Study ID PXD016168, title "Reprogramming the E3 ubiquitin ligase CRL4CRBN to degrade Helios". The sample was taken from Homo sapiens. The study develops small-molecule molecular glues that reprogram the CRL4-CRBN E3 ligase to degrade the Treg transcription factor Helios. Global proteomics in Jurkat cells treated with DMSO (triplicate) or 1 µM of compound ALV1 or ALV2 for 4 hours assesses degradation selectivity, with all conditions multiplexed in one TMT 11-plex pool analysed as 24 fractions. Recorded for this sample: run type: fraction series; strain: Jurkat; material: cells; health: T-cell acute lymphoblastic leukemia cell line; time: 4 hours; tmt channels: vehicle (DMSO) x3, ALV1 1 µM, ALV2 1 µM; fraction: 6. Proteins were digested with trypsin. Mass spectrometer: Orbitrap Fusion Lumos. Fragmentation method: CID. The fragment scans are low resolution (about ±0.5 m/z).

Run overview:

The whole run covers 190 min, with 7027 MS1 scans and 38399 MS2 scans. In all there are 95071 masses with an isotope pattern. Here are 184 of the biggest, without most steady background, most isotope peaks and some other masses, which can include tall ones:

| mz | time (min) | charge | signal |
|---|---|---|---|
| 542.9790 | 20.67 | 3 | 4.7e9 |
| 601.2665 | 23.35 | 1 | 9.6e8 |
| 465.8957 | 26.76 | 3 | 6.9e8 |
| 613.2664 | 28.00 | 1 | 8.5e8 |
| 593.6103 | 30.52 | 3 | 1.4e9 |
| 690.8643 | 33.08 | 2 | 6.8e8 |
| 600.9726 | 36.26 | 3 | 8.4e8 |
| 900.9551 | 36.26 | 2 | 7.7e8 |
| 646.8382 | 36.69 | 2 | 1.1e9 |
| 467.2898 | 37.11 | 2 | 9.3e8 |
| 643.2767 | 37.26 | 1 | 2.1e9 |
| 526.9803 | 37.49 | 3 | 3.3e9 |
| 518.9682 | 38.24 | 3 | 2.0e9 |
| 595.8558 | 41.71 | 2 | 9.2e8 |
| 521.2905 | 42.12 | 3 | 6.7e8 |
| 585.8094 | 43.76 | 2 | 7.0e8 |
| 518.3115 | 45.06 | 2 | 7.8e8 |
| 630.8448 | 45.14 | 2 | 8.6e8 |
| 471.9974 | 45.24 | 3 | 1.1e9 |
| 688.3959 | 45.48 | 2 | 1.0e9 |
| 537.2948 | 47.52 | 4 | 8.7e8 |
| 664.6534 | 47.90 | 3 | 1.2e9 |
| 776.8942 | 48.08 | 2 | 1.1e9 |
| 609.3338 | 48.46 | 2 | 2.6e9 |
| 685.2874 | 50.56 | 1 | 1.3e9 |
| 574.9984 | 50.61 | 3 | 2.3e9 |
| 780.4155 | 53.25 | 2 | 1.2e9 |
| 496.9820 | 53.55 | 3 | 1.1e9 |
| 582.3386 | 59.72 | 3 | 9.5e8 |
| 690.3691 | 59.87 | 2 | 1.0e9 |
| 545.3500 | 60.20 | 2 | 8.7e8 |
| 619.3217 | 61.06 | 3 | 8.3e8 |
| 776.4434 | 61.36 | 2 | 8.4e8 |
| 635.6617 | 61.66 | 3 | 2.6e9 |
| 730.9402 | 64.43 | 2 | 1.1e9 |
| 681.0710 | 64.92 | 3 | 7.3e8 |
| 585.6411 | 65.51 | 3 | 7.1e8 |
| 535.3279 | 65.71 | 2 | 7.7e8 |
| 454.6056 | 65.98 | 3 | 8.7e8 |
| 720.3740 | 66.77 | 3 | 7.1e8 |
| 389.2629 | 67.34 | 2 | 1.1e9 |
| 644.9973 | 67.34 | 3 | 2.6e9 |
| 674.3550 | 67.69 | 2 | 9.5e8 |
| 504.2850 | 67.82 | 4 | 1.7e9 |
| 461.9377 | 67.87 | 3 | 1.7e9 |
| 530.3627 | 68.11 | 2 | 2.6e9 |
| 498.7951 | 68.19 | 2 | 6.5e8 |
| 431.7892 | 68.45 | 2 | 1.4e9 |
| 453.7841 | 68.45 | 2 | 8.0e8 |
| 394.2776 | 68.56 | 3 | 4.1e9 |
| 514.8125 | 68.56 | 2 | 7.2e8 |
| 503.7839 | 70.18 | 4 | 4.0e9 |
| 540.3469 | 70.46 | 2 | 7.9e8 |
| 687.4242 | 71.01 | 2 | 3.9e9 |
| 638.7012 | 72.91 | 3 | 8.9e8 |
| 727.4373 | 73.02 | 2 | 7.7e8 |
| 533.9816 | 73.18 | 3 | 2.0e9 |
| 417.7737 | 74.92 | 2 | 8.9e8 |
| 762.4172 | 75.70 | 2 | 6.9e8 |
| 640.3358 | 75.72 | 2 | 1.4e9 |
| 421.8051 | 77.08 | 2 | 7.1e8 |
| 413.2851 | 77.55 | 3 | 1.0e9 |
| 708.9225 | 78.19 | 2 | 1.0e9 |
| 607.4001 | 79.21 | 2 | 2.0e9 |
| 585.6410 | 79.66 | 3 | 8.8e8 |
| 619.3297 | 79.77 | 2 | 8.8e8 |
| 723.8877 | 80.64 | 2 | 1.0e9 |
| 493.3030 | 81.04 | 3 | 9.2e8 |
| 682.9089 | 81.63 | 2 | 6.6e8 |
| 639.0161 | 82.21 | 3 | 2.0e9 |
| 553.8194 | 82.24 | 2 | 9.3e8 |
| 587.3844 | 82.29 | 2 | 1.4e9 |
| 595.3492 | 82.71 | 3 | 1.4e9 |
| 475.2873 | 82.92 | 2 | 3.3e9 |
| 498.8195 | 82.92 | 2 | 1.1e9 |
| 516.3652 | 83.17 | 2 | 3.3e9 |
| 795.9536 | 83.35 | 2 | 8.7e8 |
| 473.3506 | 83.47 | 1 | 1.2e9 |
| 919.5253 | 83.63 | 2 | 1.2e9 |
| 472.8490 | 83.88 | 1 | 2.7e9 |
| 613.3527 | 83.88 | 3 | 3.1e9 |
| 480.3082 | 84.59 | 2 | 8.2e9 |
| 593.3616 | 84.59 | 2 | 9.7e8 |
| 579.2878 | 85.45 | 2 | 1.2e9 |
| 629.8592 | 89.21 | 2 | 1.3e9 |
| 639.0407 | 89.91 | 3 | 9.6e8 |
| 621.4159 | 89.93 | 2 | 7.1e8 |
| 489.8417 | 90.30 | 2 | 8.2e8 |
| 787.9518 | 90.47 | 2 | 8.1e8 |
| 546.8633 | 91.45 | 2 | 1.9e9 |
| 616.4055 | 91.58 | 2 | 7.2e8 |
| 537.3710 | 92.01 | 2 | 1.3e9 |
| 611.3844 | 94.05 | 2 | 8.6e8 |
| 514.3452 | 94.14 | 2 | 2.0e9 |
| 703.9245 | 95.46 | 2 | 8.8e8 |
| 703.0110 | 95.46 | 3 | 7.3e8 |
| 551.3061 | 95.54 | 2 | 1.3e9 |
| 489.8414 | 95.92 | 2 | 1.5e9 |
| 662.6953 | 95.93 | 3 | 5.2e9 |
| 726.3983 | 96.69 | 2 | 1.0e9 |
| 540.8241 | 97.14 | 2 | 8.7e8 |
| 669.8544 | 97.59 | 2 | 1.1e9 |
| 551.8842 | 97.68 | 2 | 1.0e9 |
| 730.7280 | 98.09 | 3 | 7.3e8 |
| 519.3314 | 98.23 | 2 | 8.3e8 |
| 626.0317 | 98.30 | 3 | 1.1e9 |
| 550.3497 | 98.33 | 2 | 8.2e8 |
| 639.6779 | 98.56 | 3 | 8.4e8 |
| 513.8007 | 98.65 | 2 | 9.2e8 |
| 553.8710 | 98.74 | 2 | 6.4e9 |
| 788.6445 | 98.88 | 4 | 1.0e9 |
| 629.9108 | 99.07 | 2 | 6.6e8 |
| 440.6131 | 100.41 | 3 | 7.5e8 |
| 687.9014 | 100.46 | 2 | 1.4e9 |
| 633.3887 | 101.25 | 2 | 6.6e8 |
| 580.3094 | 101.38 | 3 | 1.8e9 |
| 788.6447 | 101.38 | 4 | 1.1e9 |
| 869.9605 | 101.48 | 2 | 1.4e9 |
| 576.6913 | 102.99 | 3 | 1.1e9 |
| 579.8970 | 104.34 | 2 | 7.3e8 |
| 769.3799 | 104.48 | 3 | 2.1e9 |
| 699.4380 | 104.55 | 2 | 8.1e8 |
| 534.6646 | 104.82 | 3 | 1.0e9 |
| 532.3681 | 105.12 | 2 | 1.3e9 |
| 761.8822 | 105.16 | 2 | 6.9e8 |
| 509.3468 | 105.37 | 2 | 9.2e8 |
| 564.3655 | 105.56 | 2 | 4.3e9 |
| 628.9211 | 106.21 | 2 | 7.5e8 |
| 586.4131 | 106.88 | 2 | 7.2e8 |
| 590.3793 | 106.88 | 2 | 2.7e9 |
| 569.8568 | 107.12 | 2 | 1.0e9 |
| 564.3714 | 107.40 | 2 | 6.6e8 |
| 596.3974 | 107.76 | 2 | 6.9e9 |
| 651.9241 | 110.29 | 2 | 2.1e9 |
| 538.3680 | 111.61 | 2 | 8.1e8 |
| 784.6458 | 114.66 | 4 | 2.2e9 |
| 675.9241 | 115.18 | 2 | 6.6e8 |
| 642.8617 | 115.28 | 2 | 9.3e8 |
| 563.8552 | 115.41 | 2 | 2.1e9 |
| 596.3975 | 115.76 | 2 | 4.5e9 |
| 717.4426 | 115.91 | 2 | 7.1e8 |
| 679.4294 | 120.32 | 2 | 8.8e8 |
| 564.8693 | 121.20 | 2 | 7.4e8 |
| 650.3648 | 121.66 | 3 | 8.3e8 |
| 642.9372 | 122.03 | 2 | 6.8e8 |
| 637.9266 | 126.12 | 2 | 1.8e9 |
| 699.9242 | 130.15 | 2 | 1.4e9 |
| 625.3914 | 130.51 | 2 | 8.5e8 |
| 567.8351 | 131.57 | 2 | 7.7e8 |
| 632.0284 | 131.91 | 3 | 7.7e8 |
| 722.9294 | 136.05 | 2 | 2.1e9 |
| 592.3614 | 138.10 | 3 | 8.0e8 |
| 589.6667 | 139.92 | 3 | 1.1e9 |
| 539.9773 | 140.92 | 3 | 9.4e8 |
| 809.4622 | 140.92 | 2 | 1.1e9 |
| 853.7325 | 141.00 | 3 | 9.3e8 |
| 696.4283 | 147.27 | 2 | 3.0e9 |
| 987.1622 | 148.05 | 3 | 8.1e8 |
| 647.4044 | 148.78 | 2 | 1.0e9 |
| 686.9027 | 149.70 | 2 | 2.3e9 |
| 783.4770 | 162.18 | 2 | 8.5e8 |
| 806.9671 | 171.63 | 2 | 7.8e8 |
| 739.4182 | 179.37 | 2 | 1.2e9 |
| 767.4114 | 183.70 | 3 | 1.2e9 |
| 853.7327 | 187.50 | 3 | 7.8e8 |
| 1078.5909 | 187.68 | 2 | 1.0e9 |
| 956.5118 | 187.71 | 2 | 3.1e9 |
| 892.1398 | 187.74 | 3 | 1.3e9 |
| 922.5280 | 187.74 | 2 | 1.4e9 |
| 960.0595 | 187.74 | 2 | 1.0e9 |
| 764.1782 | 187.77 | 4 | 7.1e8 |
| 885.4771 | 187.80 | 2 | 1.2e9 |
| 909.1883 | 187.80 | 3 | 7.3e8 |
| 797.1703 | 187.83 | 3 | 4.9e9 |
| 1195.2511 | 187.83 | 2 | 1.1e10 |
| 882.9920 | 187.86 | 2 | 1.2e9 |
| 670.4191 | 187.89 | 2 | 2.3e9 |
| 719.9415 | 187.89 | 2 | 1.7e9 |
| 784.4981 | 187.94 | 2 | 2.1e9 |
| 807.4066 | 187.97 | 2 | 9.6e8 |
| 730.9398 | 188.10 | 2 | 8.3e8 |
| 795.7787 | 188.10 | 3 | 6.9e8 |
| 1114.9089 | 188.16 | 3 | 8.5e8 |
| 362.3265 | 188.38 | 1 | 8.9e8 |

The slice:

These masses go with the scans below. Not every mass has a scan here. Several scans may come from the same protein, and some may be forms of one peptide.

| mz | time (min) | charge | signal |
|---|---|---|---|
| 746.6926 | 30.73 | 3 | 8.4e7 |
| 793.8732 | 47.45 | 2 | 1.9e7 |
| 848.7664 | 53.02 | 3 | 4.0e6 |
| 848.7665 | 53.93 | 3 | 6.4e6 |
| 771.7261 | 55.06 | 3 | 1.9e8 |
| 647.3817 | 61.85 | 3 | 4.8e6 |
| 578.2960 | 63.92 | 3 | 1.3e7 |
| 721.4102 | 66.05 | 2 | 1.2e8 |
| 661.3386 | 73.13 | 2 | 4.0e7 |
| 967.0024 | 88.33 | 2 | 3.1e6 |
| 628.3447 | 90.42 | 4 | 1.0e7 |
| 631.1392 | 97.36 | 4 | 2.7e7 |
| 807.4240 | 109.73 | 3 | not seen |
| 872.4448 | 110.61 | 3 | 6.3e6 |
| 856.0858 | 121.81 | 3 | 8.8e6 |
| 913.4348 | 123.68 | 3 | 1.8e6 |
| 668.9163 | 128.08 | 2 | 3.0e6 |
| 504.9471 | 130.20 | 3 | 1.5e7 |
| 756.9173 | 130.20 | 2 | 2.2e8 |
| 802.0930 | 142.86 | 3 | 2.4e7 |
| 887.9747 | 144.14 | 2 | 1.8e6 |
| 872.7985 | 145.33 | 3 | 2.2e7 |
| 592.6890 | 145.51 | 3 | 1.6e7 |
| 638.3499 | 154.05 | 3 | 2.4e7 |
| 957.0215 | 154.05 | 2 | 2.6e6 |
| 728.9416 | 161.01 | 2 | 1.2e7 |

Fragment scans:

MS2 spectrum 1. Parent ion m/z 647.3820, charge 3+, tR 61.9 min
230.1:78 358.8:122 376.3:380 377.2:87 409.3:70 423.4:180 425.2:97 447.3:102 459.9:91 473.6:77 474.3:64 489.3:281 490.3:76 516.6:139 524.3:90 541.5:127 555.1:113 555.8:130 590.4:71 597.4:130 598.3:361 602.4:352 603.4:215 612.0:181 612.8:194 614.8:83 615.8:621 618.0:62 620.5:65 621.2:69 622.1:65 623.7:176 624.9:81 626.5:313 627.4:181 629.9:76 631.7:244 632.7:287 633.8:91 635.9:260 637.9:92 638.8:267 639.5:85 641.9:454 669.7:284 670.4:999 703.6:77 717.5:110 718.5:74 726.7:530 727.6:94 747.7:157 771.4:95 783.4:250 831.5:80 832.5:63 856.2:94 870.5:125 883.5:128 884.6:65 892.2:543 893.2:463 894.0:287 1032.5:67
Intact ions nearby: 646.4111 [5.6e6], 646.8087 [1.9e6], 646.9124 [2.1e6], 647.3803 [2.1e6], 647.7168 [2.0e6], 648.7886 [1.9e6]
Best candidate: (tmt)-K(tmt)EETYNDLIK(tmt) 0.99
Peak assignments:
- y(1)+, 376.3
- y(2)+, 489.3
- y(3)+, 602.4
- y(4)+, 717.5
- y(5)+, 831.5
- b(2)++, 358.8
- b(3)++, 423.4
- b(5)++, 555.8
- b(7)++, 670.4
- b(8)++, 726.7
- b(9)++, 783.4
- y(8)++ or b(6)++, 612.8
- y(1)+ iso1, 377.2
- y(2)+ iso1, 490.3

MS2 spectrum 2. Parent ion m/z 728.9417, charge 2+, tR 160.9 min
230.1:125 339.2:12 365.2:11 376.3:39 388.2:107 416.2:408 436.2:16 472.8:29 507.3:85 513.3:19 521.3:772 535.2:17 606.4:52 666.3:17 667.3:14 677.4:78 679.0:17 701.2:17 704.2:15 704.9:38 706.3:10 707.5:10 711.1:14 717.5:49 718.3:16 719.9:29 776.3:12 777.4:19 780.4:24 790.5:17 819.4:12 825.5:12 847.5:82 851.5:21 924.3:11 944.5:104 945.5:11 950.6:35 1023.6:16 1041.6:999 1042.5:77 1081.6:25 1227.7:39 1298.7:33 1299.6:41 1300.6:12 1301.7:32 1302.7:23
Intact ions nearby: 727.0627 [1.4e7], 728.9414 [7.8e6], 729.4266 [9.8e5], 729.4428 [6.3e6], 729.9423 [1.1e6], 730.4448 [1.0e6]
Best candidate: (tmt)-WPPGLAVMK(tmt) 0.99
Peak assignments:
- y(1)+, 376.3
- y(2)+, 507.3
- y(3)+, 606.4
- y(4)+, 677.4
- y(6)+, 847.5
- y(7)+, 944.5
- y(7)++, 472.8
- y(8)+, 1041.6
- y(8)++, 521.3
- b(1)+, 416.2
- b(2)+, 513.3
- b(5)+, 780.4
- b(6)+, 851.5
- b(7)+, 950.6
- b(8)+, 1081.6
- a(1)+, 388.2
- prec-H2O++, 719.9
- y(7)+ iso1, 945.5
- y(8)+ iso1, 1042.5

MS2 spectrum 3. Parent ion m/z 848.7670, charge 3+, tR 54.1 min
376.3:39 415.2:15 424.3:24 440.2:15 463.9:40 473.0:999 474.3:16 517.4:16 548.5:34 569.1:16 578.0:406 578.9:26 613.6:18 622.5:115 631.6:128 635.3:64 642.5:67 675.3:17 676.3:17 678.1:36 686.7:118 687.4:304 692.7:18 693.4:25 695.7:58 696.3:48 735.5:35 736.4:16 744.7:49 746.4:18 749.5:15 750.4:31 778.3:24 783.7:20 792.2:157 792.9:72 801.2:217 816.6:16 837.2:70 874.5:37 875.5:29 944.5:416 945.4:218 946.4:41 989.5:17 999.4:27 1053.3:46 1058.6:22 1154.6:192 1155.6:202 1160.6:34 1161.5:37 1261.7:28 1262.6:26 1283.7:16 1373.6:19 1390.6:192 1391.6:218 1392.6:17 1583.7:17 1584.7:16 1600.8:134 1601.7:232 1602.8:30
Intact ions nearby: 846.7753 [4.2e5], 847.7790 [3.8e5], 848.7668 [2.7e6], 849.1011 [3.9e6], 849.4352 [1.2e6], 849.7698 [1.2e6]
Best candidate: (tmt)-SISGTAQDGNTEPLPPDSGDK(tmt) 0.99
Peak assignments:
- y(1)+, 376.3
- y(3)+, 548.5
- y(4)+, 635.3
- y(5)+, 750.4
- y(6)++, 424.3
- y(7)+, 944.5
- y(7)++, 473.0
- y(9)+, 1154.6
- y(9)++, 578.0
- y(10)+, 1283.7
- y(10)++, 642.5
- y(13)++, 778.3
- b(3)+, 517.4
- b(5)+, 675.3
- b(6)+, 746.4
- b(7)+, 874.5
- b(8)+, 989.5
- b(10)+, 1160.6
- b(11)+, 1261.7
- b(11)++, 631.6
- b(12)+, 1390.6
- b(12)++, 696.3
- b(14)+, 1600.8
- b(14)++, 801.2
- b(18)++, 999.4
- b(11)-H2O++, 622.5
- b(12)-H2O++, 686.7
- b(13)-H2O++, 735.5
- b(14)-H2O++, 792.2
- y(7)+ iso1, 945.4
- b(11)+ iso1, 1262.6

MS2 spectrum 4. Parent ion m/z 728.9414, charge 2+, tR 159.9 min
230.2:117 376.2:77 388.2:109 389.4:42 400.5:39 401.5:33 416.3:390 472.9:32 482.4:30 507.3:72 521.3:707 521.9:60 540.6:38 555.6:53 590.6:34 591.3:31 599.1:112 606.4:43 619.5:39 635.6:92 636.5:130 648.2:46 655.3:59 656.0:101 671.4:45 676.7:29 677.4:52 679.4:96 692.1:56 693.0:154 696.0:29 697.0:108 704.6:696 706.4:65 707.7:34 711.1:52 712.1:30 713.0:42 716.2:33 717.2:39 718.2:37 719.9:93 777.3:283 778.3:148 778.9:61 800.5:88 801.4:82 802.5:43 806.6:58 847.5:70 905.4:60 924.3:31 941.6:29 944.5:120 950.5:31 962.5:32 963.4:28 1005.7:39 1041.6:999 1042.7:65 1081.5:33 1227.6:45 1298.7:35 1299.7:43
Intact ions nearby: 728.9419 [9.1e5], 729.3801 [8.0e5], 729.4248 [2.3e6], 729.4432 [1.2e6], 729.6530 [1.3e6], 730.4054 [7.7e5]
The same precursor as scan 2. The peaks in common include that scan's y(2)+, y(3)+, y(4)+, y(6)+, y(7)+, y(7)++, y(8)+ and y(8)++.
Best candidate: (tmt)-WPPGLAVMK(tmt) 0.99
Peak assignments:
- y(1)+, 376.2
- y(2)+, 507.3
- y(3)+, 606.4
- y(4)+, 677.4
- y(6)+, 847.5
- y(7)+, 944.5
- y(7)++, 472.9
- y(8)+, 1041.6
- y(8)++, 521.3
- b(1)+, 416.3
- b(7)+, 950.5
- b(8)+, 1081.5
- a(1)+, 388.2
- prec-H2O++, 719.9
- y(8)+ iso1, 1042.7

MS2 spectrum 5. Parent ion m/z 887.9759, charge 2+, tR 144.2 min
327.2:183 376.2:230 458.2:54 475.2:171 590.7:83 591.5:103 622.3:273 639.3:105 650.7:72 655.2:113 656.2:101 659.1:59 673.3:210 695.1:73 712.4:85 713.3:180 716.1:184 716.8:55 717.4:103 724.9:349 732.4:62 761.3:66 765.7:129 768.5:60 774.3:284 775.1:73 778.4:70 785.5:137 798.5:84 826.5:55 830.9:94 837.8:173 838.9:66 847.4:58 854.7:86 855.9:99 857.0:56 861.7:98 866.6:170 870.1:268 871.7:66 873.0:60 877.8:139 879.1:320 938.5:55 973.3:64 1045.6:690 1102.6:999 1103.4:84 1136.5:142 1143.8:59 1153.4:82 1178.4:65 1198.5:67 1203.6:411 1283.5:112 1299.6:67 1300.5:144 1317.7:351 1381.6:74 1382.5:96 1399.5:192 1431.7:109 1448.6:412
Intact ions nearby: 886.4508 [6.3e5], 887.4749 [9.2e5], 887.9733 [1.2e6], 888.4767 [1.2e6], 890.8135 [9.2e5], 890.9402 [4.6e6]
Best candidate: NLVMNTGPYYFVK(tmt) 0.99
Peak assignments:
- y(1)+, 376.2
- y(2)+, 475.2
- y(3)+, 622.3
- y(4)+, 785.5
- y(6)+, 1045.6
- y(7)+, 1102.6
- y(8)+, 1203.6
- y(9)+, 1317.7
- y(10)+, 1448.6
- y(10)++, 724.9
- y(11)++, 774.3
- y(12)++, 830.9
- b(3)+, 327.2
- b(4)+, 458.2
- b(6)+, 673.3
- b(10)+, 1153.4
- b(11)+, 1300.5
- b(12)+, 1399.5
- y(4)-NH3+, 768.5
- y(9)-H2O+, 1299.6
- y(10)-NH3+, 1431.7
- b(7)-NH3+, 713.3
- b(9)-NH3+, 973.3
- b(10)-NH3+, 1136.5
- b(11)-NH3+, 1283.5
- b(12)-H2O+, 1381.6
- b(12)-NH3+, 1382.5
- prec-H2O++, 879.1
- y(7)+ iso1, 1103.4

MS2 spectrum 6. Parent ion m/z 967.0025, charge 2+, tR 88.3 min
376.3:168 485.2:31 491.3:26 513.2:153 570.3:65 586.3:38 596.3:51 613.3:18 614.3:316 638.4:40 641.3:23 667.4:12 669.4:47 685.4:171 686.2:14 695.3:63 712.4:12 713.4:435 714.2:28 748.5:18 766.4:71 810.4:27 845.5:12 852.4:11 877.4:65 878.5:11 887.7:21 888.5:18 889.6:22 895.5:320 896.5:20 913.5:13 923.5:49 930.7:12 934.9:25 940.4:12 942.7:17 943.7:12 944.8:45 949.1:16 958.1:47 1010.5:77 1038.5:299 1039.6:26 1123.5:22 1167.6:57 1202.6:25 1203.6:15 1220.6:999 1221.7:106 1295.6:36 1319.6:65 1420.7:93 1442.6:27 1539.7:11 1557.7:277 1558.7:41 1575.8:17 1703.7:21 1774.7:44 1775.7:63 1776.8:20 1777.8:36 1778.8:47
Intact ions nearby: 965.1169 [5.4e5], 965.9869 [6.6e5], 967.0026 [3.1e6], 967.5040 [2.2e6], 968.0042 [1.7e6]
Best candidate: (tmt)-N(-nh3)GETVPIDEQFDK(tmt) 0.70 / something unlisted 0.30
Peak assignments:
- y(1)+, 376.3
- y(2)+, 491.3
- y(3)+, 638.4
- y(4)+, 766.4
- y(5)+, 895.5
- y(7)+, 1123.5
- y(8)+, 1220.6
- y(9)+, 1319.6
- y(10)+, 1420.7
- b(3)+, 513.2
- b(4)+, 614.3
- b(5)+, 713.4
- b(6)+, 810.4
- b(7)+, 923.5
- b(8)+, 1038.5
- b(9)+, 1167.6
- b(10)+, 1295.6
- b(11)+, 1442.6
- b(12)+, 1557.7
- y(5)-H2O+, 877.4
- y(8)-H2O+, 1202.6
- b(4)-H2O+, 596.3
- b(5)-H2O+, 695.3
- b(12)-H2O+, 1539.7
- a(3)+, 485.2
- a(4)+, 586.3
- a(5)+, 685.4
- prec-H2O++, 958.1
- b(5)+ iso1, 714.2
- y(5)+ iso1, 896.5
- b(8)+ iso1, 1039.6
- y(8)+ iso1, 1221.7
- b(12)+ iso1, 1558.7

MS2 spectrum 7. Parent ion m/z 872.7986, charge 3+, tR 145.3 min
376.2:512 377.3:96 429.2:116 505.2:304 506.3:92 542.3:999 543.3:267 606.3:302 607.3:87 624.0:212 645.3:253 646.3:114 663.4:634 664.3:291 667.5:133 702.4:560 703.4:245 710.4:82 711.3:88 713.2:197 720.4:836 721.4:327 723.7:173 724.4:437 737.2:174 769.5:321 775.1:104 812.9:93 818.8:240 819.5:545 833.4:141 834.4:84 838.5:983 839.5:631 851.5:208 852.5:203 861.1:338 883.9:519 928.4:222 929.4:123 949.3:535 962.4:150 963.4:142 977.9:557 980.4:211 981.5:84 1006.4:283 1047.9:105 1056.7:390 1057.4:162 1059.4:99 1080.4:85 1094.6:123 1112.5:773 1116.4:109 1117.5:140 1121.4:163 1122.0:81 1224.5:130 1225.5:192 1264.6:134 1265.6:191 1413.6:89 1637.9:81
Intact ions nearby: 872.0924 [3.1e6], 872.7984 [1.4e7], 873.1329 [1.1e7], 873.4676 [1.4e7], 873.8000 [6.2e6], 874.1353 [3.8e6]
Best candidate: (tmt)-QALPAQPESLC(cam)IVEMGGTEK(tmt) 0.99
Peak assignments:
- y(1)+, 376.2
- y(2)+, 505.2
- y(3)+, 606.3
- y(4)+, 663.4
- y(5)+, 720.4
- y(6)+, 851.5
- y(7)+, 980.4
- y(18)++, 1094.6
- b(2)+, 429.2
- b(3)+, 542.3
- b(5)+, 710.4
- b(6)+, 838.5
- b(10)+, 1264.6
- b(11)++, 713.2
- b(12)++, 769.5
- b(13)++, 818.8
- b(14)++, 883.9
- b(15)++, 949.3
- b(16)++, 977.9
- b(17)++, 1006.4
- b(18)++, 1056.7
- y(4)-H2O+, 645.3
- y(5)-H2O+, 702.4
- y(7)-H2O+, 962.4
- y(11)-H2O++, 724.4
- b(10)-H2O++, 624.0
- y(6)-H2O+ or y(13)-NH3++, 833.4
- y(1)+ iso1, 377.3
- y(2)+ iso1, 506.3
- b(3)+ iso1, 543.3
- y(3)+ iso1, 607.3
- y(4)+ iso1, 664.3
- y(5)-H2O+ iso1, 703.4
- y(5)+ iso1, 721.4
- b(6)+ iso1, 839.5
- y(7)+ iso1, 981.5

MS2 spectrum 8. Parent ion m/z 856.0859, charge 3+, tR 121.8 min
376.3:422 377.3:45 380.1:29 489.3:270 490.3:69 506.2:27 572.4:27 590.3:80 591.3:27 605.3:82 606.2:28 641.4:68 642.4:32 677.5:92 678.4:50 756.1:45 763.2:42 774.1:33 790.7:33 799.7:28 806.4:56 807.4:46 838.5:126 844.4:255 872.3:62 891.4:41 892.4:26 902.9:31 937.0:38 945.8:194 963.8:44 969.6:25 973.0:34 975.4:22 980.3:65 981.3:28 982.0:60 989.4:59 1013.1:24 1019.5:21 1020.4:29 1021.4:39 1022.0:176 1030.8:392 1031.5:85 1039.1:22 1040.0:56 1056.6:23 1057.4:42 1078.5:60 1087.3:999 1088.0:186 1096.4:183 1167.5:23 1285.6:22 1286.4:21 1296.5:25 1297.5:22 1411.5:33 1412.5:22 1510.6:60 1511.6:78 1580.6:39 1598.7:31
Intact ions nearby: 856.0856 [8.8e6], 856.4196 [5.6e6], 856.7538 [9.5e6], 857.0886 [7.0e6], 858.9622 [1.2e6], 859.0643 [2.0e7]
Best candidate: VYDQVGTQEFEDVSYESTLK(tmt) 0.99
Peak assignments:
- y(1)+, 376.3
- y(2)+, 489.3
- y(3)+, 590.3
- y(4)+, 677.5
- y(5)+, 806.4
- y(6)+, 969.6
- y(7)+, 1056.6
- y(12)++, 838.5
- b(4)+, 506.2
- b(5)+, 605.3
- b(7)+, 763.2
- b(8)+, 891.4
- b(9)+, 1020.4
- b(10)+, 1167.5
- b(11)+, 1296.5
- b(12)+, 1411.5
- b(13)+, 1510.6
- b(16)++, 945.8
- b(19)++, 1096.4
- y(3)-H2O+, 572.4
- y(16)-H2O++, 1022.0
- b(19)-H2O++, 1087.3
- y(16)++ or b(18)-H2O++, 1030.8
- y(1)+ iso1, 377.3
- y(2)+ iso1, 490.3
- y(3)+ iso1, 591.3
- b(5)+ iso1, 606.2
- y(4)+ iso1, 678.4
- b(8)+ iso1, 892.4
- b(11)+ iso1, 1297.5
- b(12)+ iso1, 1412.5

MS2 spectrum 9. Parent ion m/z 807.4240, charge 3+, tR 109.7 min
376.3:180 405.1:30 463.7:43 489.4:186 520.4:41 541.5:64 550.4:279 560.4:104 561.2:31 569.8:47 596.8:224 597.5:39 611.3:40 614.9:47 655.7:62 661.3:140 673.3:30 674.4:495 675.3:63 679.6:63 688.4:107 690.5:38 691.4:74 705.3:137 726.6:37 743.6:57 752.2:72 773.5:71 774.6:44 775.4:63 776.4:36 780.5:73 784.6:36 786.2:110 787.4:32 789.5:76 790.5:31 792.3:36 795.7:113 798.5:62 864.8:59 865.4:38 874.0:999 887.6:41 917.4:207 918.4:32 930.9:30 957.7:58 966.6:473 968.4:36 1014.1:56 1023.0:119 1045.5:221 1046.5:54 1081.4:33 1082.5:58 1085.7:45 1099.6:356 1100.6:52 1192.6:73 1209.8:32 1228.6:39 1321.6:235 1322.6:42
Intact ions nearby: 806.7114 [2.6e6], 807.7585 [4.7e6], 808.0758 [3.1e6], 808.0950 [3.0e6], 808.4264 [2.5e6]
Best candidate: (tmt)-VC(cam)SEVLQM(ox)EPDNVNALK(tmt) 0.99
Peak assignments:
- y(1)+, 376.3
- y(2)+, 489.4
- y(3)+, 560.4
- y(4)+, 674.4
- y(5)+, 773.5
- y(6)+, 887.6
- y(8)+, 1099.6
- y(8)++, 550.4
- y(9)+, 1228.6
- y(9)++, 614.9
- y(10)++, 688.4
- b(4)+, 705.3
- b(6)+, 917.4
- b(7)+, 1045.5
- b(8)+, 1192.6
- b(8)++, 596.8
- b(9)+, 1321.6
- b(9)++, 661.3
- b(13)++, 874.0
- b(16)++, 1023.0
- b(15)++ or y(15)++, 966.6
- y(3)+ iso1, 561.2
- y(4)+ iso1, 675.3
- y(5)+ iso1, 774.6
- b(6)+ iso1, 918.4
- y(8)+ iso1, 1100.6
- b(9)+ iso1, 1322.6

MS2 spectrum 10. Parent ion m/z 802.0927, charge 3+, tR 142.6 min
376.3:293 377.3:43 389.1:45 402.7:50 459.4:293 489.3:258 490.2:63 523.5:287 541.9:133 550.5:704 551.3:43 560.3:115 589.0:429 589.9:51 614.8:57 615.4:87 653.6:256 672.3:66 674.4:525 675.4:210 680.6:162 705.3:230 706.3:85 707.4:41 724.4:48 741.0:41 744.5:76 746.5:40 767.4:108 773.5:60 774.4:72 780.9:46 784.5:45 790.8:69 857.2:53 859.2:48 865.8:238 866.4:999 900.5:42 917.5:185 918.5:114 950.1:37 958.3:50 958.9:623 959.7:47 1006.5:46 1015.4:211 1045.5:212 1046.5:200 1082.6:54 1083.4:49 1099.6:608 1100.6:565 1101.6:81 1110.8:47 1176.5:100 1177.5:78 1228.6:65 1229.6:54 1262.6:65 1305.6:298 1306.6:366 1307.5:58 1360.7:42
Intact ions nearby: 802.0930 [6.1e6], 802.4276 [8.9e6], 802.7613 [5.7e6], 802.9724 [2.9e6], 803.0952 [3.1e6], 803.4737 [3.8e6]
Against scan 9, this peptide measures about 15.99 Da lighter. The peaks in common include scan 9's y(2)+, y(3)+, y(4)+, y(5)+, y(8)+, y(8)++, y(9)+ and y(9)++. Moved by the same mass, divided by the ion's charge: that scan's b(8)+ to 1176.5, b(8)++ to 589.0, b(9)+ to 1305.6, b(9)++ to 653.6, b(13)++ to 865.8.
Best candidate: (tmt)-VC(cam)SEVLQMEPDNVNALK(tmt) 0.99
Peak assignments:
- y(1)+, 376.3
- y(2)+, 489.3
- y(3)+, 560.3
- y(4)+, 674.4
- y(5)+, 773.5
- y(8)+, 1099.6
- y(8)++, 550.5
- y(9)+, 1228.6
- y(9)++, 614.8
- y(10)++, 680.6
- y(11)++, 744.5
- b(4)+, 705.3
- b(6)+, 917.5
- b(6)++, 459.4
- b(7)+, 1045.5
- b(8)+, 1176.5
- b(8)++, 589.0
- b(9)+, 1305.6
- b(9)++, 653.6
- b(13)++, 865.8
- b(16)++, 1015.4
- y(8)-NH3+, 1082.6
- y(15)++ or b(15)++, 958.9
- y(1)+ iso1, 377.3
- y(2)+ iso1, 490.2
- y(4)+ iso1, 675.4
- b(4)+ iso1, 706.3
- b(6)+ iso1, 918.5
- b(8)+ iso1, 1177.5
- y(9)+ iso1, 1229.6

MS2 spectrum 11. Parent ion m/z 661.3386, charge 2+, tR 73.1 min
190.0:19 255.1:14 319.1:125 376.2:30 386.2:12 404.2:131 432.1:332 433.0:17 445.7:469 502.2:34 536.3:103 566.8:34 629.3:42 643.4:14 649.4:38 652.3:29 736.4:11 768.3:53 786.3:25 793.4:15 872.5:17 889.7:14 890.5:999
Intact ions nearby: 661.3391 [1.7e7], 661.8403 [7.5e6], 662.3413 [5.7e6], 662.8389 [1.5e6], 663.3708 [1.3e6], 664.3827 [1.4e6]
Best candidate: (ac)-M(ox)EIPGSLC(cam)K(tmt) 0.99
Peak assignments:
- y(1)+, 376.2
- y(2)+, 536.3
- y(3)+, 649.4
- y(6)+, 890.5
- y(6)++, 445.7
- y(7)++, 502.2
- y(8)++, 566.8
- b(1)+, 190.0
- b(2)+, 319.1
- b(3)+, 432.1
- b(7)+, 786.3
- y(6)-H2O+, 872.5
- b(7)-H2O+, 768.3
- a(3)+, 404.2
- prec-H2O++, 652.3
- b(3)+ iso1, 433.0

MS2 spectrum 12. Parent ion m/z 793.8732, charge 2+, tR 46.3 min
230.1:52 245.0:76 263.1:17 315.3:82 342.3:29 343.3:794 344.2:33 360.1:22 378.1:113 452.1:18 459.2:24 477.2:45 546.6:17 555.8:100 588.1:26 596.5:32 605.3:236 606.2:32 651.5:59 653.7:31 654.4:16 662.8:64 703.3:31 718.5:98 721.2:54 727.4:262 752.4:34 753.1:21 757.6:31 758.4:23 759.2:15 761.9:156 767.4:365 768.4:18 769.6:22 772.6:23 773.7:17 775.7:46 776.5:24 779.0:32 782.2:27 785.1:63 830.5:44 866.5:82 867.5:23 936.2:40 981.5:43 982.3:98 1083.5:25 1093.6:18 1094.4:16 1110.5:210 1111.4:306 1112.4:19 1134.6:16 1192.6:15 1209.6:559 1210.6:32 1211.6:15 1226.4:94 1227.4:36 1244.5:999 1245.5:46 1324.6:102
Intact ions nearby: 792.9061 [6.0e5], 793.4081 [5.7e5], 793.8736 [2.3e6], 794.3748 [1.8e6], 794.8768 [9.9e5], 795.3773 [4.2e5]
Best candidate: (tmt)-LPPNTNDEVDED 0.99
Peak assignments:
- y(2)+, 263.1
- y(3)+, 378.1
- y(4)+, 477.2
- y(6)+, 721.2
- y(8)+, 936.2
- y(11)+, 1244.5
- b(1)+, 343.3
- b(4)+, 651.5
- b(5)+, 752.4
- b(6)+, 866.5
- b(7)+, 981.5
- b(8)+, 1110.5
- b(9)+, 1209.6
- b(10)+, 1324.6
- y(2)-H2O+, 245.0
- y(3)-H2O+, 360.1
- y(4)-H2O+, 459.2
- y(5)-H2O+, 588.1
- y(6)-H2O+, 703.3
- y(11)-H2O+, 1226.4
- b(8)-NH3+, 1093.6
- b(9)-NH3+, 1192.6
- a(1)+, 315.3
- b(6)+ iso1, 867.5
- b(8)-NH3+ iso1, 1094.4
- b(9)+ iso1, 1210.6
- y(11)+ iso1, 1245.5

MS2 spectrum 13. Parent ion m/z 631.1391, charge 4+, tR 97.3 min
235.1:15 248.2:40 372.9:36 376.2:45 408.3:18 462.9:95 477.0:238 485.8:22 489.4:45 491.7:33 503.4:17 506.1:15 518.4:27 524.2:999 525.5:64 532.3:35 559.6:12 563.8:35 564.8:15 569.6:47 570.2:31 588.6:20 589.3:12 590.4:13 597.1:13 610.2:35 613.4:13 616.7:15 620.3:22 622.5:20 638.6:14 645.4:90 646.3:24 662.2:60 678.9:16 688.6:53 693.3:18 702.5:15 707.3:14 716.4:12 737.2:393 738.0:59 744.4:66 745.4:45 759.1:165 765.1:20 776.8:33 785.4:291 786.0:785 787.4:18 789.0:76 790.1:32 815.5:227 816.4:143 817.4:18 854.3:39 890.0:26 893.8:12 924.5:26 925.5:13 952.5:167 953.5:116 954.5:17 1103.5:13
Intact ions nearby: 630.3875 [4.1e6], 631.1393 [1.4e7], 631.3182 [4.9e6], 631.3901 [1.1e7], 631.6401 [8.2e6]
Best candidate: no peptide assigned

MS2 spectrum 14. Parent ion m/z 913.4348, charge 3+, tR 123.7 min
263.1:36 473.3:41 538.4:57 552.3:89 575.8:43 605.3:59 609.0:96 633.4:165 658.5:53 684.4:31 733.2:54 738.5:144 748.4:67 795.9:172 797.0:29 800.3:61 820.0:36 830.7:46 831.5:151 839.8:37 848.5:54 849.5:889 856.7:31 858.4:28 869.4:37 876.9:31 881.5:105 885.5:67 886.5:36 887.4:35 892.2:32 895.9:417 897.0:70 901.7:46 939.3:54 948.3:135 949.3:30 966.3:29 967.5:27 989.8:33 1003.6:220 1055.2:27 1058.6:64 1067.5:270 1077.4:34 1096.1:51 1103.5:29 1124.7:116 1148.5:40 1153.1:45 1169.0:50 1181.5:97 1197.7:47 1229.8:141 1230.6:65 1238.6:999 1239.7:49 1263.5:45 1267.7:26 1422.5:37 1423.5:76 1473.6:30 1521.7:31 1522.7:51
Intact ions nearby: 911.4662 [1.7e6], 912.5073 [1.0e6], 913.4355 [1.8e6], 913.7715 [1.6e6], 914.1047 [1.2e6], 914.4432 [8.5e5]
Best candidate: (tmt)-K(tmt)FDDGEDPLDAESQQGGGGNPF 0.99
Peak assignments:
- y(2)+, 263.1
- y(7)+, 605.3
- y(8)+, 733.2
- y(10)+, 948.3
- y(11)+, 1077.4
- y(12)+, 1148.5
- y(13)+, 1263.5
- y(15)+, 1473.6
- b(3)+, 849.5
- b(6)++, 575.8
- b(7)++, 633.4
- b(9)++, 738.5
- b(10)++, 795.9
- b(12)++, 895.9
- b(15)++, 1067.5
- b(16)++, 1096.1
- b(17)++, 1124.7
- b(18)++, 1153.1
- b(19)++, 1181.5
- b(20)++, 1238.6
- b(20)-H2O++, 1229.8
- b(11)++ or b(3)-H2O+, 831.5
- b(14)++ or b(5)-H2O+, 1003.6
- y(10)+ iso1, 949.3

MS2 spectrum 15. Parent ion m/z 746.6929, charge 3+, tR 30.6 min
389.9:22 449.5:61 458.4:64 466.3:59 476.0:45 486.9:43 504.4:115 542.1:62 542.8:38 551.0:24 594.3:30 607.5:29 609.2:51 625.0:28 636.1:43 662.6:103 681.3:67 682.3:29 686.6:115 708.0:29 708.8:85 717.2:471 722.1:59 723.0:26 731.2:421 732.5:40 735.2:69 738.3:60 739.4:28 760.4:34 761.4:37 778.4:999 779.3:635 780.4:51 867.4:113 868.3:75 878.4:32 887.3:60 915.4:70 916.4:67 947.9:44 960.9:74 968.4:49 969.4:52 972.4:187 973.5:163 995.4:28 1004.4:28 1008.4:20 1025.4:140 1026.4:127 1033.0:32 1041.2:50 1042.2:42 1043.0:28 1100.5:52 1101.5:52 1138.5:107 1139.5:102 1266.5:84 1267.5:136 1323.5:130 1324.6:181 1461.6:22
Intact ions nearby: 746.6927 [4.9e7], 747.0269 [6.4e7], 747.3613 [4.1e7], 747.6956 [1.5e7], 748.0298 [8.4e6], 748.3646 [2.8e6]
Best candidate: (tmt)-DTYEETGLQGHPSQFSGR 0.99
Peak assignments:
- y(4)+, 466.3
- y(5)+, 594.3
- y(6)+, 681.3
- y(7)+, 778.4
- y(8)+, 915.4
- y(9)+, 972.4
- y(9)++, 486.9
- y(10)+, 1100.5
- y(13)++, 686.6
- b(3)+, 609.2
- b(4)+, 738.3
- b(5)+, 867.4
- b(6)+, 968.4
- b(7)+, 1025.4
- b(8)+, 1138.5
- b(9)+, 1266.5
- b(10)+, 1323.5
- b(10)++, 662.6
- b(11)++, 731.2
- y(7)-H2O+, 760.4
- y(7)-NH3+, 761.4
- y(6)+ iso1, 682.3
- b(4)+ iso1, 739.4
- b(5)+ iso1, 868.3

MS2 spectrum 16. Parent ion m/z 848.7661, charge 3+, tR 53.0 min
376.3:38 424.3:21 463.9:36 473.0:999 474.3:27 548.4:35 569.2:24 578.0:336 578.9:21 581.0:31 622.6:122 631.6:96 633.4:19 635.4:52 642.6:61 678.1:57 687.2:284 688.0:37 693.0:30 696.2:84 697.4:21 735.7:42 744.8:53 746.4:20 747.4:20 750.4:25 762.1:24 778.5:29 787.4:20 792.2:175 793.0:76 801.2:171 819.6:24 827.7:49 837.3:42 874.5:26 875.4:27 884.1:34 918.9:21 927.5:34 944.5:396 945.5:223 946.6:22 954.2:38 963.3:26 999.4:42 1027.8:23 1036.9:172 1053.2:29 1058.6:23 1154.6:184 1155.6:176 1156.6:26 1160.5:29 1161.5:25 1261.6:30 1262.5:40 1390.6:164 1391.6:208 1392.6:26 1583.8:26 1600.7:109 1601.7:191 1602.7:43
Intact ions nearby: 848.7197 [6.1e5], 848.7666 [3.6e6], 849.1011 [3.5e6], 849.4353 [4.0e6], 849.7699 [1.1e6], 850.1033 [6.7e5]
Same precursor as scan 3. Shared peaks include scan 3's y(4)+, y(5)+, y(6)++, y(7)+, y(7)++, y(9)+, y(9)++ and y(13)++.
Best candidate: (tmt)-SISGTAQDGNTEPLPPDSGDK(tmt) 0.99
Peak assignments:
- y(1)+, 376.3
- y(3)+, 548.4
- y(4)+, 635.4
- y(5)+, 750.4
- y(6)++, 424.3
- y(7)+, 944.5
- y(7)++, 473.0
- y(9)+, 1154.6
- y(9)++, 578.0
- y(11)++, 693.0
- y(13)++, 778.5
- b(6)+, 746.4
- b(7)+, 874.5
- b(10)+, 1160.5
- b(10)++, 581.0
- b(11)+, 1261.6
- b(11)++, 631.6
- b(12)+, 1390.6
- b(12)++, 696.2
- b(14)+, 1600.7
- b(14)++, 801.2
- y(2)-NH3+, 474.3
- y(7)-NH3+, 927.5
- b(11)-H2O++, 622.6
- b(14)-NH3+, 1583.8
- b(14)-H2O++, 792.2
- y(7)+ iso1, 945.5
- b(10)+ iso1, 1161.5

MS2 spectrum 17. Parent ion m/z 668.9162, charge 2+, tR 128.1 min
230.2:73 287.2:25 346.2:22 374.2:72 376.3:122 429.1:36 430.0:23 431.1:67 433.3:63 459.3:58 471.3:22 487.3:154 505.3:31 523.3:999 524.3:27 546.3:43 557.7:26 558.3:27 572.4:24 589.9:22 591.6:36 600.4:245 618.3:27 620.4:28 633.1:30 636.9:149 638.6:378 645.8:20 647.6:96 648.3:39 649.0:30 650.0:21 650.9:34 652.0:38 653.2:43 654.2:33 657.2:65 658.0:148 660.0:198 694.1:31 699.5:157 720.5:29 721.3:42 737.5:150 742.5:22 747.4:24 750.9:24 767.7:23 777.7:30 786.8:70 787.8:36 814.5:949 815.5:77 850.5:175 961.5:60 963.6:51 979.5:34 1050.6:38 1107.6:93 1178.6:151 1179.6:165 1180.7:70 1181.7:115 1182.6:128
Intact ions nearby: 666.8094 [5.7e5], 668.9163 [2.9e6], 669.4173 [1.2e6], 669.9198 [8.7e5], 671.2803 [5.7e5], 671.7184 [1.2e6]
Best candidate: (tmt)-GSILVDFK(tmt) 0.99
Peak assignments:
- y(1)+, 376.3
- y(2)+, 523.3
- y(3)+, 638.6
- y(4)+, 737.5
- y(5)+, 850.5
- y(6)+, 963.6
- y(7)+, 1050.6
- b(1)+, 287.2
- b(2)+, 374.2
- b(3)+, 487.3
- b(4)+, 600.4
- b(5)+, 699.5
- b(6)+, 814.5
- b(7)+, 961.5
- y(2)-H2O+, 505.3
- y(3)-H2O+, 620.4
- a(2)+, 346.2
- a(3)+, 459.3
- a(4)+, 572.4
- prec-H2O++, 660.0
- y(2)+ iso1, 524.3
- b(6)+ iso1, 815.5

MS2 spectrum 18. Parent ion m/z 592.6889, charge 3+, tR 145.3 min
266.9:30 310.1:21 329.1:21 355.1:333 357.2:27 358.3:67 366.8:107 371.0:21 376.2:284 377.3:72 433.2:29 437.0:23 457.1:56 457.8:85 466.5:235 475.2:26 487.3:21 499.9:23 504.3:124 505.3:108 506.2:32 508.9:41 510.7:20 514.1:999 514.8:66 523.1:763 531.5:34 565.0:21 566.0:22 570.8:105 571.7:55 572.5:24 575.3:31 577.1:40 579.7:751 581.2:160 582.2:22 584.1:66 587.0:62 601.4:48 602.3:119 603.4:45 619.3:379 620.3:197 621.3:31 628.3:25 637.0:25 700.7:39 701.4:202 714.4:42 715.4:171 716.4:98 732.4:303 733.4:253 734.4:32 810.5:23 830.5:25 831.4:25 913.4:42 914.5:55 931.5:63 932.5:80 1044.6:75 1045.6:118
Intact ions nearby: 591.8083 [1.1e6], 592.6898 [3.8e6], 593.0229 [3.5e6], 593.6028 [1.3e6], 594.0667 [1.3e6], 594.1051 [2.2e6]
Best candidate: (tmt)-RRLM(ox)ELLNEK(tmt) 0.55 / something unlisted 0.45
Peak assignments:
- y(1)+, 376.2
- y(2)+, 505.3
- y(3)+, 619.3
- y(4)+, 732.4
- y(4)++, 366.8
- b(5)+, 931.5
- b(5)++, 466.5
- b(6)+, 1044.6
- b(6)++, 523.1
- b(7)++, 579.7
- y(2)-H2O+, 487.3
- y(3)-NH3+, 602.3
- y(4)-H2O+, 714.4
- y(4)-NH3+, 715.4
- b(5)-NH3+, 914.5
- b(6)-H2O++, 514.1
- b(7)-NH3++ or b(7)-H2O++, 570.8
- y(1)+ iso1, 377.3
- y(2)+ iso1, 506.2
- y(3)-NH3+ iso1, 603.4
- y(3)+ iso1, 620.3
- y(4)-NH3+ iso1, 716.4

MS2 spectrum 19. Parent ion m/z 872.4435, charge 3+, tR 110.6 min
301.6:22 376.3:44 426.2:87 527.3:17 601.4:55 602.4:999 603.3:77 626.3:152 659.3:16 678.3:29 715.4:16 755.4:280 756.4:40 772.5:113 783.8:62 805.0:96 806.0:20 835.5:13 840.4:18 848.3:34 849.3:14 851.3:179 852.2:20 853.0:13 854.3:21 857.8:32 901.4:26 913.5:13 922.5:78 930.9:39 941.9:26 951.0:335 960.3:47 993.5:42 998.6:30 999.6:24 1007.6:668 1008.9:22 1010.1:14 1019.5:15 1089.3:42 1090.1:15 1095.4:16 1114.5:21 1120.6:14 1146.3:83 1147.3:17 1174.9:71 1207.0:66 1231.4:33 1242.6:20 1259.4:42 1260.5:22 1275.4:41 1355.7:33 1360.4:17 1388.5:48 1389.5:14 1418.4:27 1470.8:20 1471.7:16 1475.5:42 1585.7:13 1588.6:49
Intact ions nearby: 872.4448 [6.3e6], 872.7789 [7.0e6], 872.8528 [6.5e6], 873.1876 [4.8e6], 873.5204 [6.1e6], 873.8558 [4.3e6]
Best candidate: (tmt)-PVTVEPM(ox)DQLDDEEGLPEK(tmt) 0.99
Peak assignments:
- y(1)+, 376.3
- y(3)+, 602.4
- y(3)++, 301.6
- y(4)+, 715.4
- y(5)+, 772.5
- y(6)+, 901.4
- y(14)++, 930.9
- b(2)+, 426.2
- b(3)+, 527.3
- b(4)+, 626.3
- b(5)+, 755.4
- b(8)+, 1114.5
- b(9)+, 1242.6
- b(10)+, 1355.7
- b(11)+, 1470.8
- b(12)+, 1585.7
- b(13)++, 857.8
- b(15)++, 951.0
- b(16)++, 1007.6
- b(15)-H2O++, 941.9
- b(16)-H2O++, 998.6
- y(3)+ iso1, 603.3
- b(5)+ iso1, 756.4
- b(11)+ iso1, 1471.7

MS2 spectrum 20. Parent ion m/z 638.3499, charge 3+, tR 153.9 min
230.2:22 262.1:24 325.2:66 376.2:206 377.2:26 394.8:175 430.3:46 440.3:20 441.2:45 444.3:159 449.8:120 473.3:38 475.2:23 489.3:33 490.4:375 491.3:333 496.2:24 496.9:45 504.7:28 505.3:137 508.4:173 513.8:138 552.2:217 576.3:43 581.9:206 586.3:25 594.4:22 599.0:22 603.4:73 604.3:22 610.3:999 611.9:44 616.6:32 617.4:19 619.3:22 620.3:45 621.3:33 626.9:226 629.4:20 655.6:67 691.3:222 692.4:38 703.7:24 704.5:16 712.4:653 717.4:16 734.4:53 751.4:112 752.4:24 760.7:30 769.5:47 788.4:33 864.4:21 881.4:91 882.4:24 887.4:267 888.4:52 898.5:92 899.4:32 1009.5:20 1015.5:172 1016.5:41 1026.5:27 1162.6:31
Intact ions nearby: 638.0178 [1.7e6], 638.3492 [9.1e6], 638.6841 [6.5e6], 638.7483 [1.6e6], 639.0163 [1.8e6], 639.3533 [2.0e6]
Best candidate: (tmt)-QAFDPVQFNFNK(tmt) 0.99
Peak assignments:
- y(1)+, 376.2
- y(2)+, 490.4
- y(4)+, 751.4
- y(5)+, 898.5
- y(5)++, 449.8
- y(6)+, 1026.5
- y(6)++, 513.8
- y(8)++, 611.9
- b(3)+, 576.3
- b(4)+, 691.3
- b(5)+, 788.4
- b(5)++, 394.8
- b(6)+, 887.4
- b(6)++, 444.3
- b(7)+, 1015.5
- b(7)++, 508.4
- b(8)+, 1162.6
- b(8)++, 581.9
- b(10)++, 712.4
- y(2)-NH3+, 473.3
- y(3)-NH3+, 620.3
- y(5)-NH3+, 881.4
- y(6)-NH3+, 1009.5
- y(1)+ iso1, 377.2
- b(4)+ iso1, 692.4
- y(4)+ iso1, 752.4
- y(5)-NH3+ iso1, 882.4
- b(6)+ iso1, 888.4
- y(5)+ iso1, 899.4
- b(7)+ iso1, 1016.5

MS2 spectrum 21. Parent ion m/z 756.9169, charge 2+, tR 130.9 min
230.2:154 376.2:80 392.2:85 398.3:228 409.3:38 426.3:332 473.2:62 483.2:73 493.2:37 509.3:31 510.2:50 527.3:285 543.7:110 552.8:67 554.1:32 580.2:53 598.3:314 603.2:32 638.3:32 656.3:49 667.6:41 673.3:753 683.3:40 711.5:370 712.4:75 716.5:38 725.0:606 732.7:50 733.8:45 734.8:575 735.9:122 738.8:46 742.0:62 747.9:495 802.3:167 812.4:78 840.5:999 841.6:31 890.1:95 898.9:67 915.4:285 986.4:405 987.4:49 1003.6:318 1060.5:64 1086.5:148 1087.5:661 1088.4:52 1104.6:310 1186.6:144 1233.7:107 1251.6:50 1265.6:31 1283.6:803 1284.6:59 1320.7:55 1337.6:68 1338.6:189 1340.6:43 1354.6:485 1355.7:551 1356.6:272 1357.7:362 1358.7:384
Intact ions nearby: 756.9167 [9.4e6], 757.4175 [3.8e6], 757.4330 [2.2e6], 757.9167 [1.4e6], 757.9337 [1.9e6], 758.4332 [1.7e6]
Best candidate: (tmt)-PVTALEYTFSR 0.99
Peak assignments:
- y(3)+, 409.3
- y(4)+, 510.2
- y(5)+, 673.3
- y(6)+, 802.3
- y(7)+, 915.4
- y(8)+, 986.4
- y(9)+, 1087.5
- y(10)+, 1186.6
- b(2)+, 426.3
- b(3)+, 527.3
- b(4)+, 598.3
- b(5)+, 711.5
- b(6)+, 840.5
- b(7)+, 1003.6
- b(8)+, 1104.6
- b(9)+, 1251.6
- b(10)+, 1338.6
- y(3)-NH3+, 392.2
- y(4)-NH3+, 493.2
- y(5)-NH3+, 656.3
- b(3)-H2O+, 509.3
- b(4)-H2O+, 580.2
- b(8)-H2O+, 1086.5
- b(9)-H2O+, 1233.7
- b(10)-H2O+, 1320.7
- a(2)+, 398.3
- a(6)+, 812.4
- prec-H2O++, 747.9
- b(5)+ iso1, 712.4
- b(6)+ iso1, 841.6
- y(8)+ iso1, 987.4
- y(9)+ iso1, 1088.4

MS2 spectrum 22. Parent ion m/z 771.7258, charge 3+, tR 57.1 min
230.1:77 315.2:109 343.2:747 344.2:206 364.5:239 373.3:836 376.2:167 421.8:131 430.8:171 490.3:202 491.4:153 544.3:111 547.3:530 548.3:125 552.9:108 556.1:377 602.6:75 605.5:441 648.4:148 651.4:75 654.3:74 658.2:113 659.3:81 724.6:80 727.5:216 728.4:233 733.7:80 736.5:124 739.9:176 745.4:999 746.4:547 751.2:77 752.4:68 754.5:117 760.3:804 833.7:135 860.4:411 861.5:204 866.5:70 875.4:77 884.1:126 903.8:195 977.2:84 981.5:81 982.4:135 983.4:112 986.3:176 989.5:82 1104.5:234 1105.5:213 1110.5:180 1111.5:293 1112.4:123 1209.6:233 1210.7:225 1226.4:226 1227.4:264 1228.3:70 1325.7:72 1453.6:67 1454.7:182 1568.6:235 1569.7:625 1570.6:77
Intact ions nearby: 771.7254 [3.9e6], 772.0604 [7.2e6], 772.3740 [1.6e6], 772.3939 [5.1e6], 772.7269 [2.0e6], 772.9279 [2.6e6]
Compared with scan 12, the neutral mass is about 726.42 Da heavier. The peaks in common include that scan's b(1)+, b(4)+, b(6)+, b(7)+, b(8)+ and b(9)+. Shifted by that mass: scan 12's y(2)+ to 989.5 (y(7)+ here), y(3)+ to 1104.5 (y(8)+ here).
Best candidate: (tmt)-LPPNTNDEVDEDPTGNK(tmt) 0.99
Peak assignments:
- y(1)+, 376.2
- y(2)+, 490.3
- y(3)+, 547.3
- y(4)+, 648.4
- y(5)+, 745.4
- y(5)++, 373.3
- y(6)+, 860.4
- y(6)++, 430.8
- y(7)+, 989.5
- y(8)+, 1104.5
- y(8)++, 552.9
- y(9)++, 602.6
- y(11)++, 724.6
- y(16)++, 986.3
- b(1)+, 343.2
- b(4)+, 651.4
- b(6)+, 866.5
- b(7)+, 981.5
- b(8)+, 1110.5
- b(8)++, 556.1
- b(9)+, 1209.6
- b(9)++, 605.5
- b(11)+, 1453.6
- b(12)+, 1568.6
- b(13)++, 833.7
- b(14)++, 884.1
- y(5)-NH3+, 728.4
- a(1)+, 315.2
- b(11)++ or y(5)-H2O+, 727.5
- y(3)+ iso1, 548.3
- y(5)+ iso1, 746.4
- y(6)+ iso1, 861.5

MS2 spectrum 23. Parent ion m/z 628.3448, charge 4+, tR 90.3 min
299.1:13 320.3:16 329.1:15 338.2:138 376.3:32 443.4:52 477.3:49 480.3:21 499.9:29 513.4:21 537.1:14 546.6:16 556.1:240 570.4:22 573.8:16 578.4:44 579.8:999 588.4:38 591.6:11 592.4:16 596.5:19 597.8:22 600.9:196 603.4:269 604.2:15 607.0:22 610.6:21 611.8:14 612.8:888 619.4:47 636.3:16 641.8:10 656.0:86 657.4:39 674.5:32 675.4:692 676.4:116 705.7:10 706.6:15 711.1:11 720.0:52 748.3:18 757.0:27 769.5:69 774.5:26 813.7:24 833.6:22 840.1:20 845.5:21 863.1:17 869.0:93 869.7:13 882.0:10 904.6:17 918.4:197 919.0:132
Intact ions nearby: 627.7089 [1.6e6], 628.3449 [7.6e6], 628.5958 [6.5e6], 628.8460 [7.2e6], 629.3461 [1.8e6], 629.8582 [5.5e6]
Best candidate: (tmt)-GQWFHISDTHVQAVPTTK(tmt) 0.99
Peak assignments:
- y(1)+, 376.3
- y(2)+, 477.3
- y(3)+, 578.4
- y(4)+, 675.4
- y(4)++, 338.2
- y(5)+, 774.5
- y(6)+, 845.5
- y(10)++, 656.0
- y(12)++, 757.0
- y(13)++, 813.7
- b(5)++, 443.4
- b(6)++, 499.9
- b(8)++, 600.9
- b(10)++, 720.0
- b(11)++, 769.5
- b(12)++, 833.6
- b(12)+++, 556.1
- b(13)++, 869.0
- b(13)+++, 579.8
- b(14)++, 918.4
- b(14)+++, 612.8
- y(4)-H2O+, 657.4
- y(4)+ iso1, 676.4

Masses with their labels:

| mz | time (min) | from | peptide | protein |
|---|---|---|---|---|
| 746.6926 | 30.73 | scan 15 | (tmt)-DTYEETGLQGHPSQFSGR | RPP40 |
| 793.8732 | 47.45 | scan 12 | (tmt)-LPPNTNDEVDED | SF3B3 |
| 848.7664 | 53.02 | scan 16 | (tmt)-SISGTAQDGNTEPLPPDSGDK(tmt) | ZBTB33 |
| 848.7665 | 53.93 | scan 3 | (tmt)-SISGTAQDGNTEPLPPDSGDK(tmt) | ZBTB33 |
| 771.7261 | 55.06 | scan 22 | (tmt)-LPPNTNDEVDEDPTGNK(tmt) | SF3B3 |
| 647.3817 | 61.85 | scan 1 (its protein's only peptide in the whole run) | (tmt)-K(tmt)EETYNDLIK(tmt) | KCNK5 (rests on one peptide) |
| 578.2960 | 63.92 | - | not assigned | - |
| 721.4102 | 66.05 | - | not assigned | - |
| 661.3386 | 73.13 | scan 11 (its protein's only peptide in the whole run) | (ac)-M(ox)EIPGSLC(cam)K(tmt) | PAPSS1 (rests on one peptide) |
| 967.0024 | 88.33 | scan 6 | (tmt)-N(-nh3)GETVPIDEQFDK(tmt) (uncertain) | KIF5B, if the peptide is right |
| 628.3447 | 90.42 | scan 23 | (tmt)-GQWFHISDTHVQAVPTTK(tmt) | USP16 |
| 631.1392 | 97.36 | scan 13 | not assigned | - |
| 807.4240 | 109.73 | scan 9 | (tmt)-VC(cam)SEVLQM(ox)EPDNVNALK(tmt) | DNAJC3 |
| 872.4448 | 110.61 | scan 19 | (tmt)-PVTVEPM(ox)DQLDDEEGLPEK(tmt) | NONO |
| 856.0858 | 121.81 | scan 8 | VYDQVGTQEFEDVSYESTLK(tmt) | THOP1 |
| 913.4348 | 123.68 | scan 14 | (tmt)-K(tmt)FDDGEDPLDAESQQGGGGNPF | DNAJC3 |
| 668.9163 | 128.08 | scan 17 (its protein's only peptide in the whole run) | (tmt)-GSILVDFK(tmt) | MCM8 (rests on one peptide) |
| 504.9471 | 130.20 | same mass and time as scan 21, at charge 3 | (tmt)-PVTALEYTFSR | ATP1B3 |
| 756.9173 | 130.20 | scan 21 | (tmt)-PVTALEYTFSR | ATP1B3 |
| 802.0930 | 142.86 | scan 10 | (tmt)-VC(cam)SEVLQMEPDNVNALK(tmt) | DNAJC3 |
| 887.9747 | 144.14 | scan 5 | NLVMNTGPYYFVK(tmt) | RPP40 |
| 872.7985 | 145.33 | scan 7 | (tmt)-QALPAQPESLC(cam)IVEMGGTEK(tmt) | SF3B3 |
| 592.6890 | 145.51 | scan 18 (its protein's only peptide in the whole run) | (tmt)-RRLM(ox)ELLNEK(tmt) (uncertain) | DEPTOR, if the peptide is right (rests on one peptide) |
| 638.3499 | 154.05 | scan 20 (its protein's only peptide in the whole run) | (tmt)-QAFDPVQFNFNK(tmt) | GDPGP1 (rests on one peptide) |
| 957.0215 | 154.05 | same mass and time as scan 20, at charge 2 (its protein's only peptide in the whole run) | (tmt)-QAFDPVQFNFNK(tmt) | GDPGP1 (rests on one peptide) |
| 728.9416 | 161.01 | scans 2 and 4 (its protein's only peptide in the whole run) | (tmt)-WPPGLAVMK(tmt) | RAD18 (rests on one peptide) |

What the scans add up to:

- Scans 5 and 15: 2 peptides of Ribonuclease P protein subunit p40 (RPP40, O75818). These scans cover residues 58-70 and 122-139 of its 363 residues.
- Scans 7, 12 and 22: 3 peptides of Splicing factor 3B subunit 3 (SF3B3, Q15393). These scans cover residues 631-650 and 1058-1074 of its 1217 residues.
- Scans 9, 10 and 14: 2 peptides of DnaJ homolog subfamily C member 3 (DNAJC3, Q13217). These scans cover residues 328-344 and 457-478 of its 504 residues.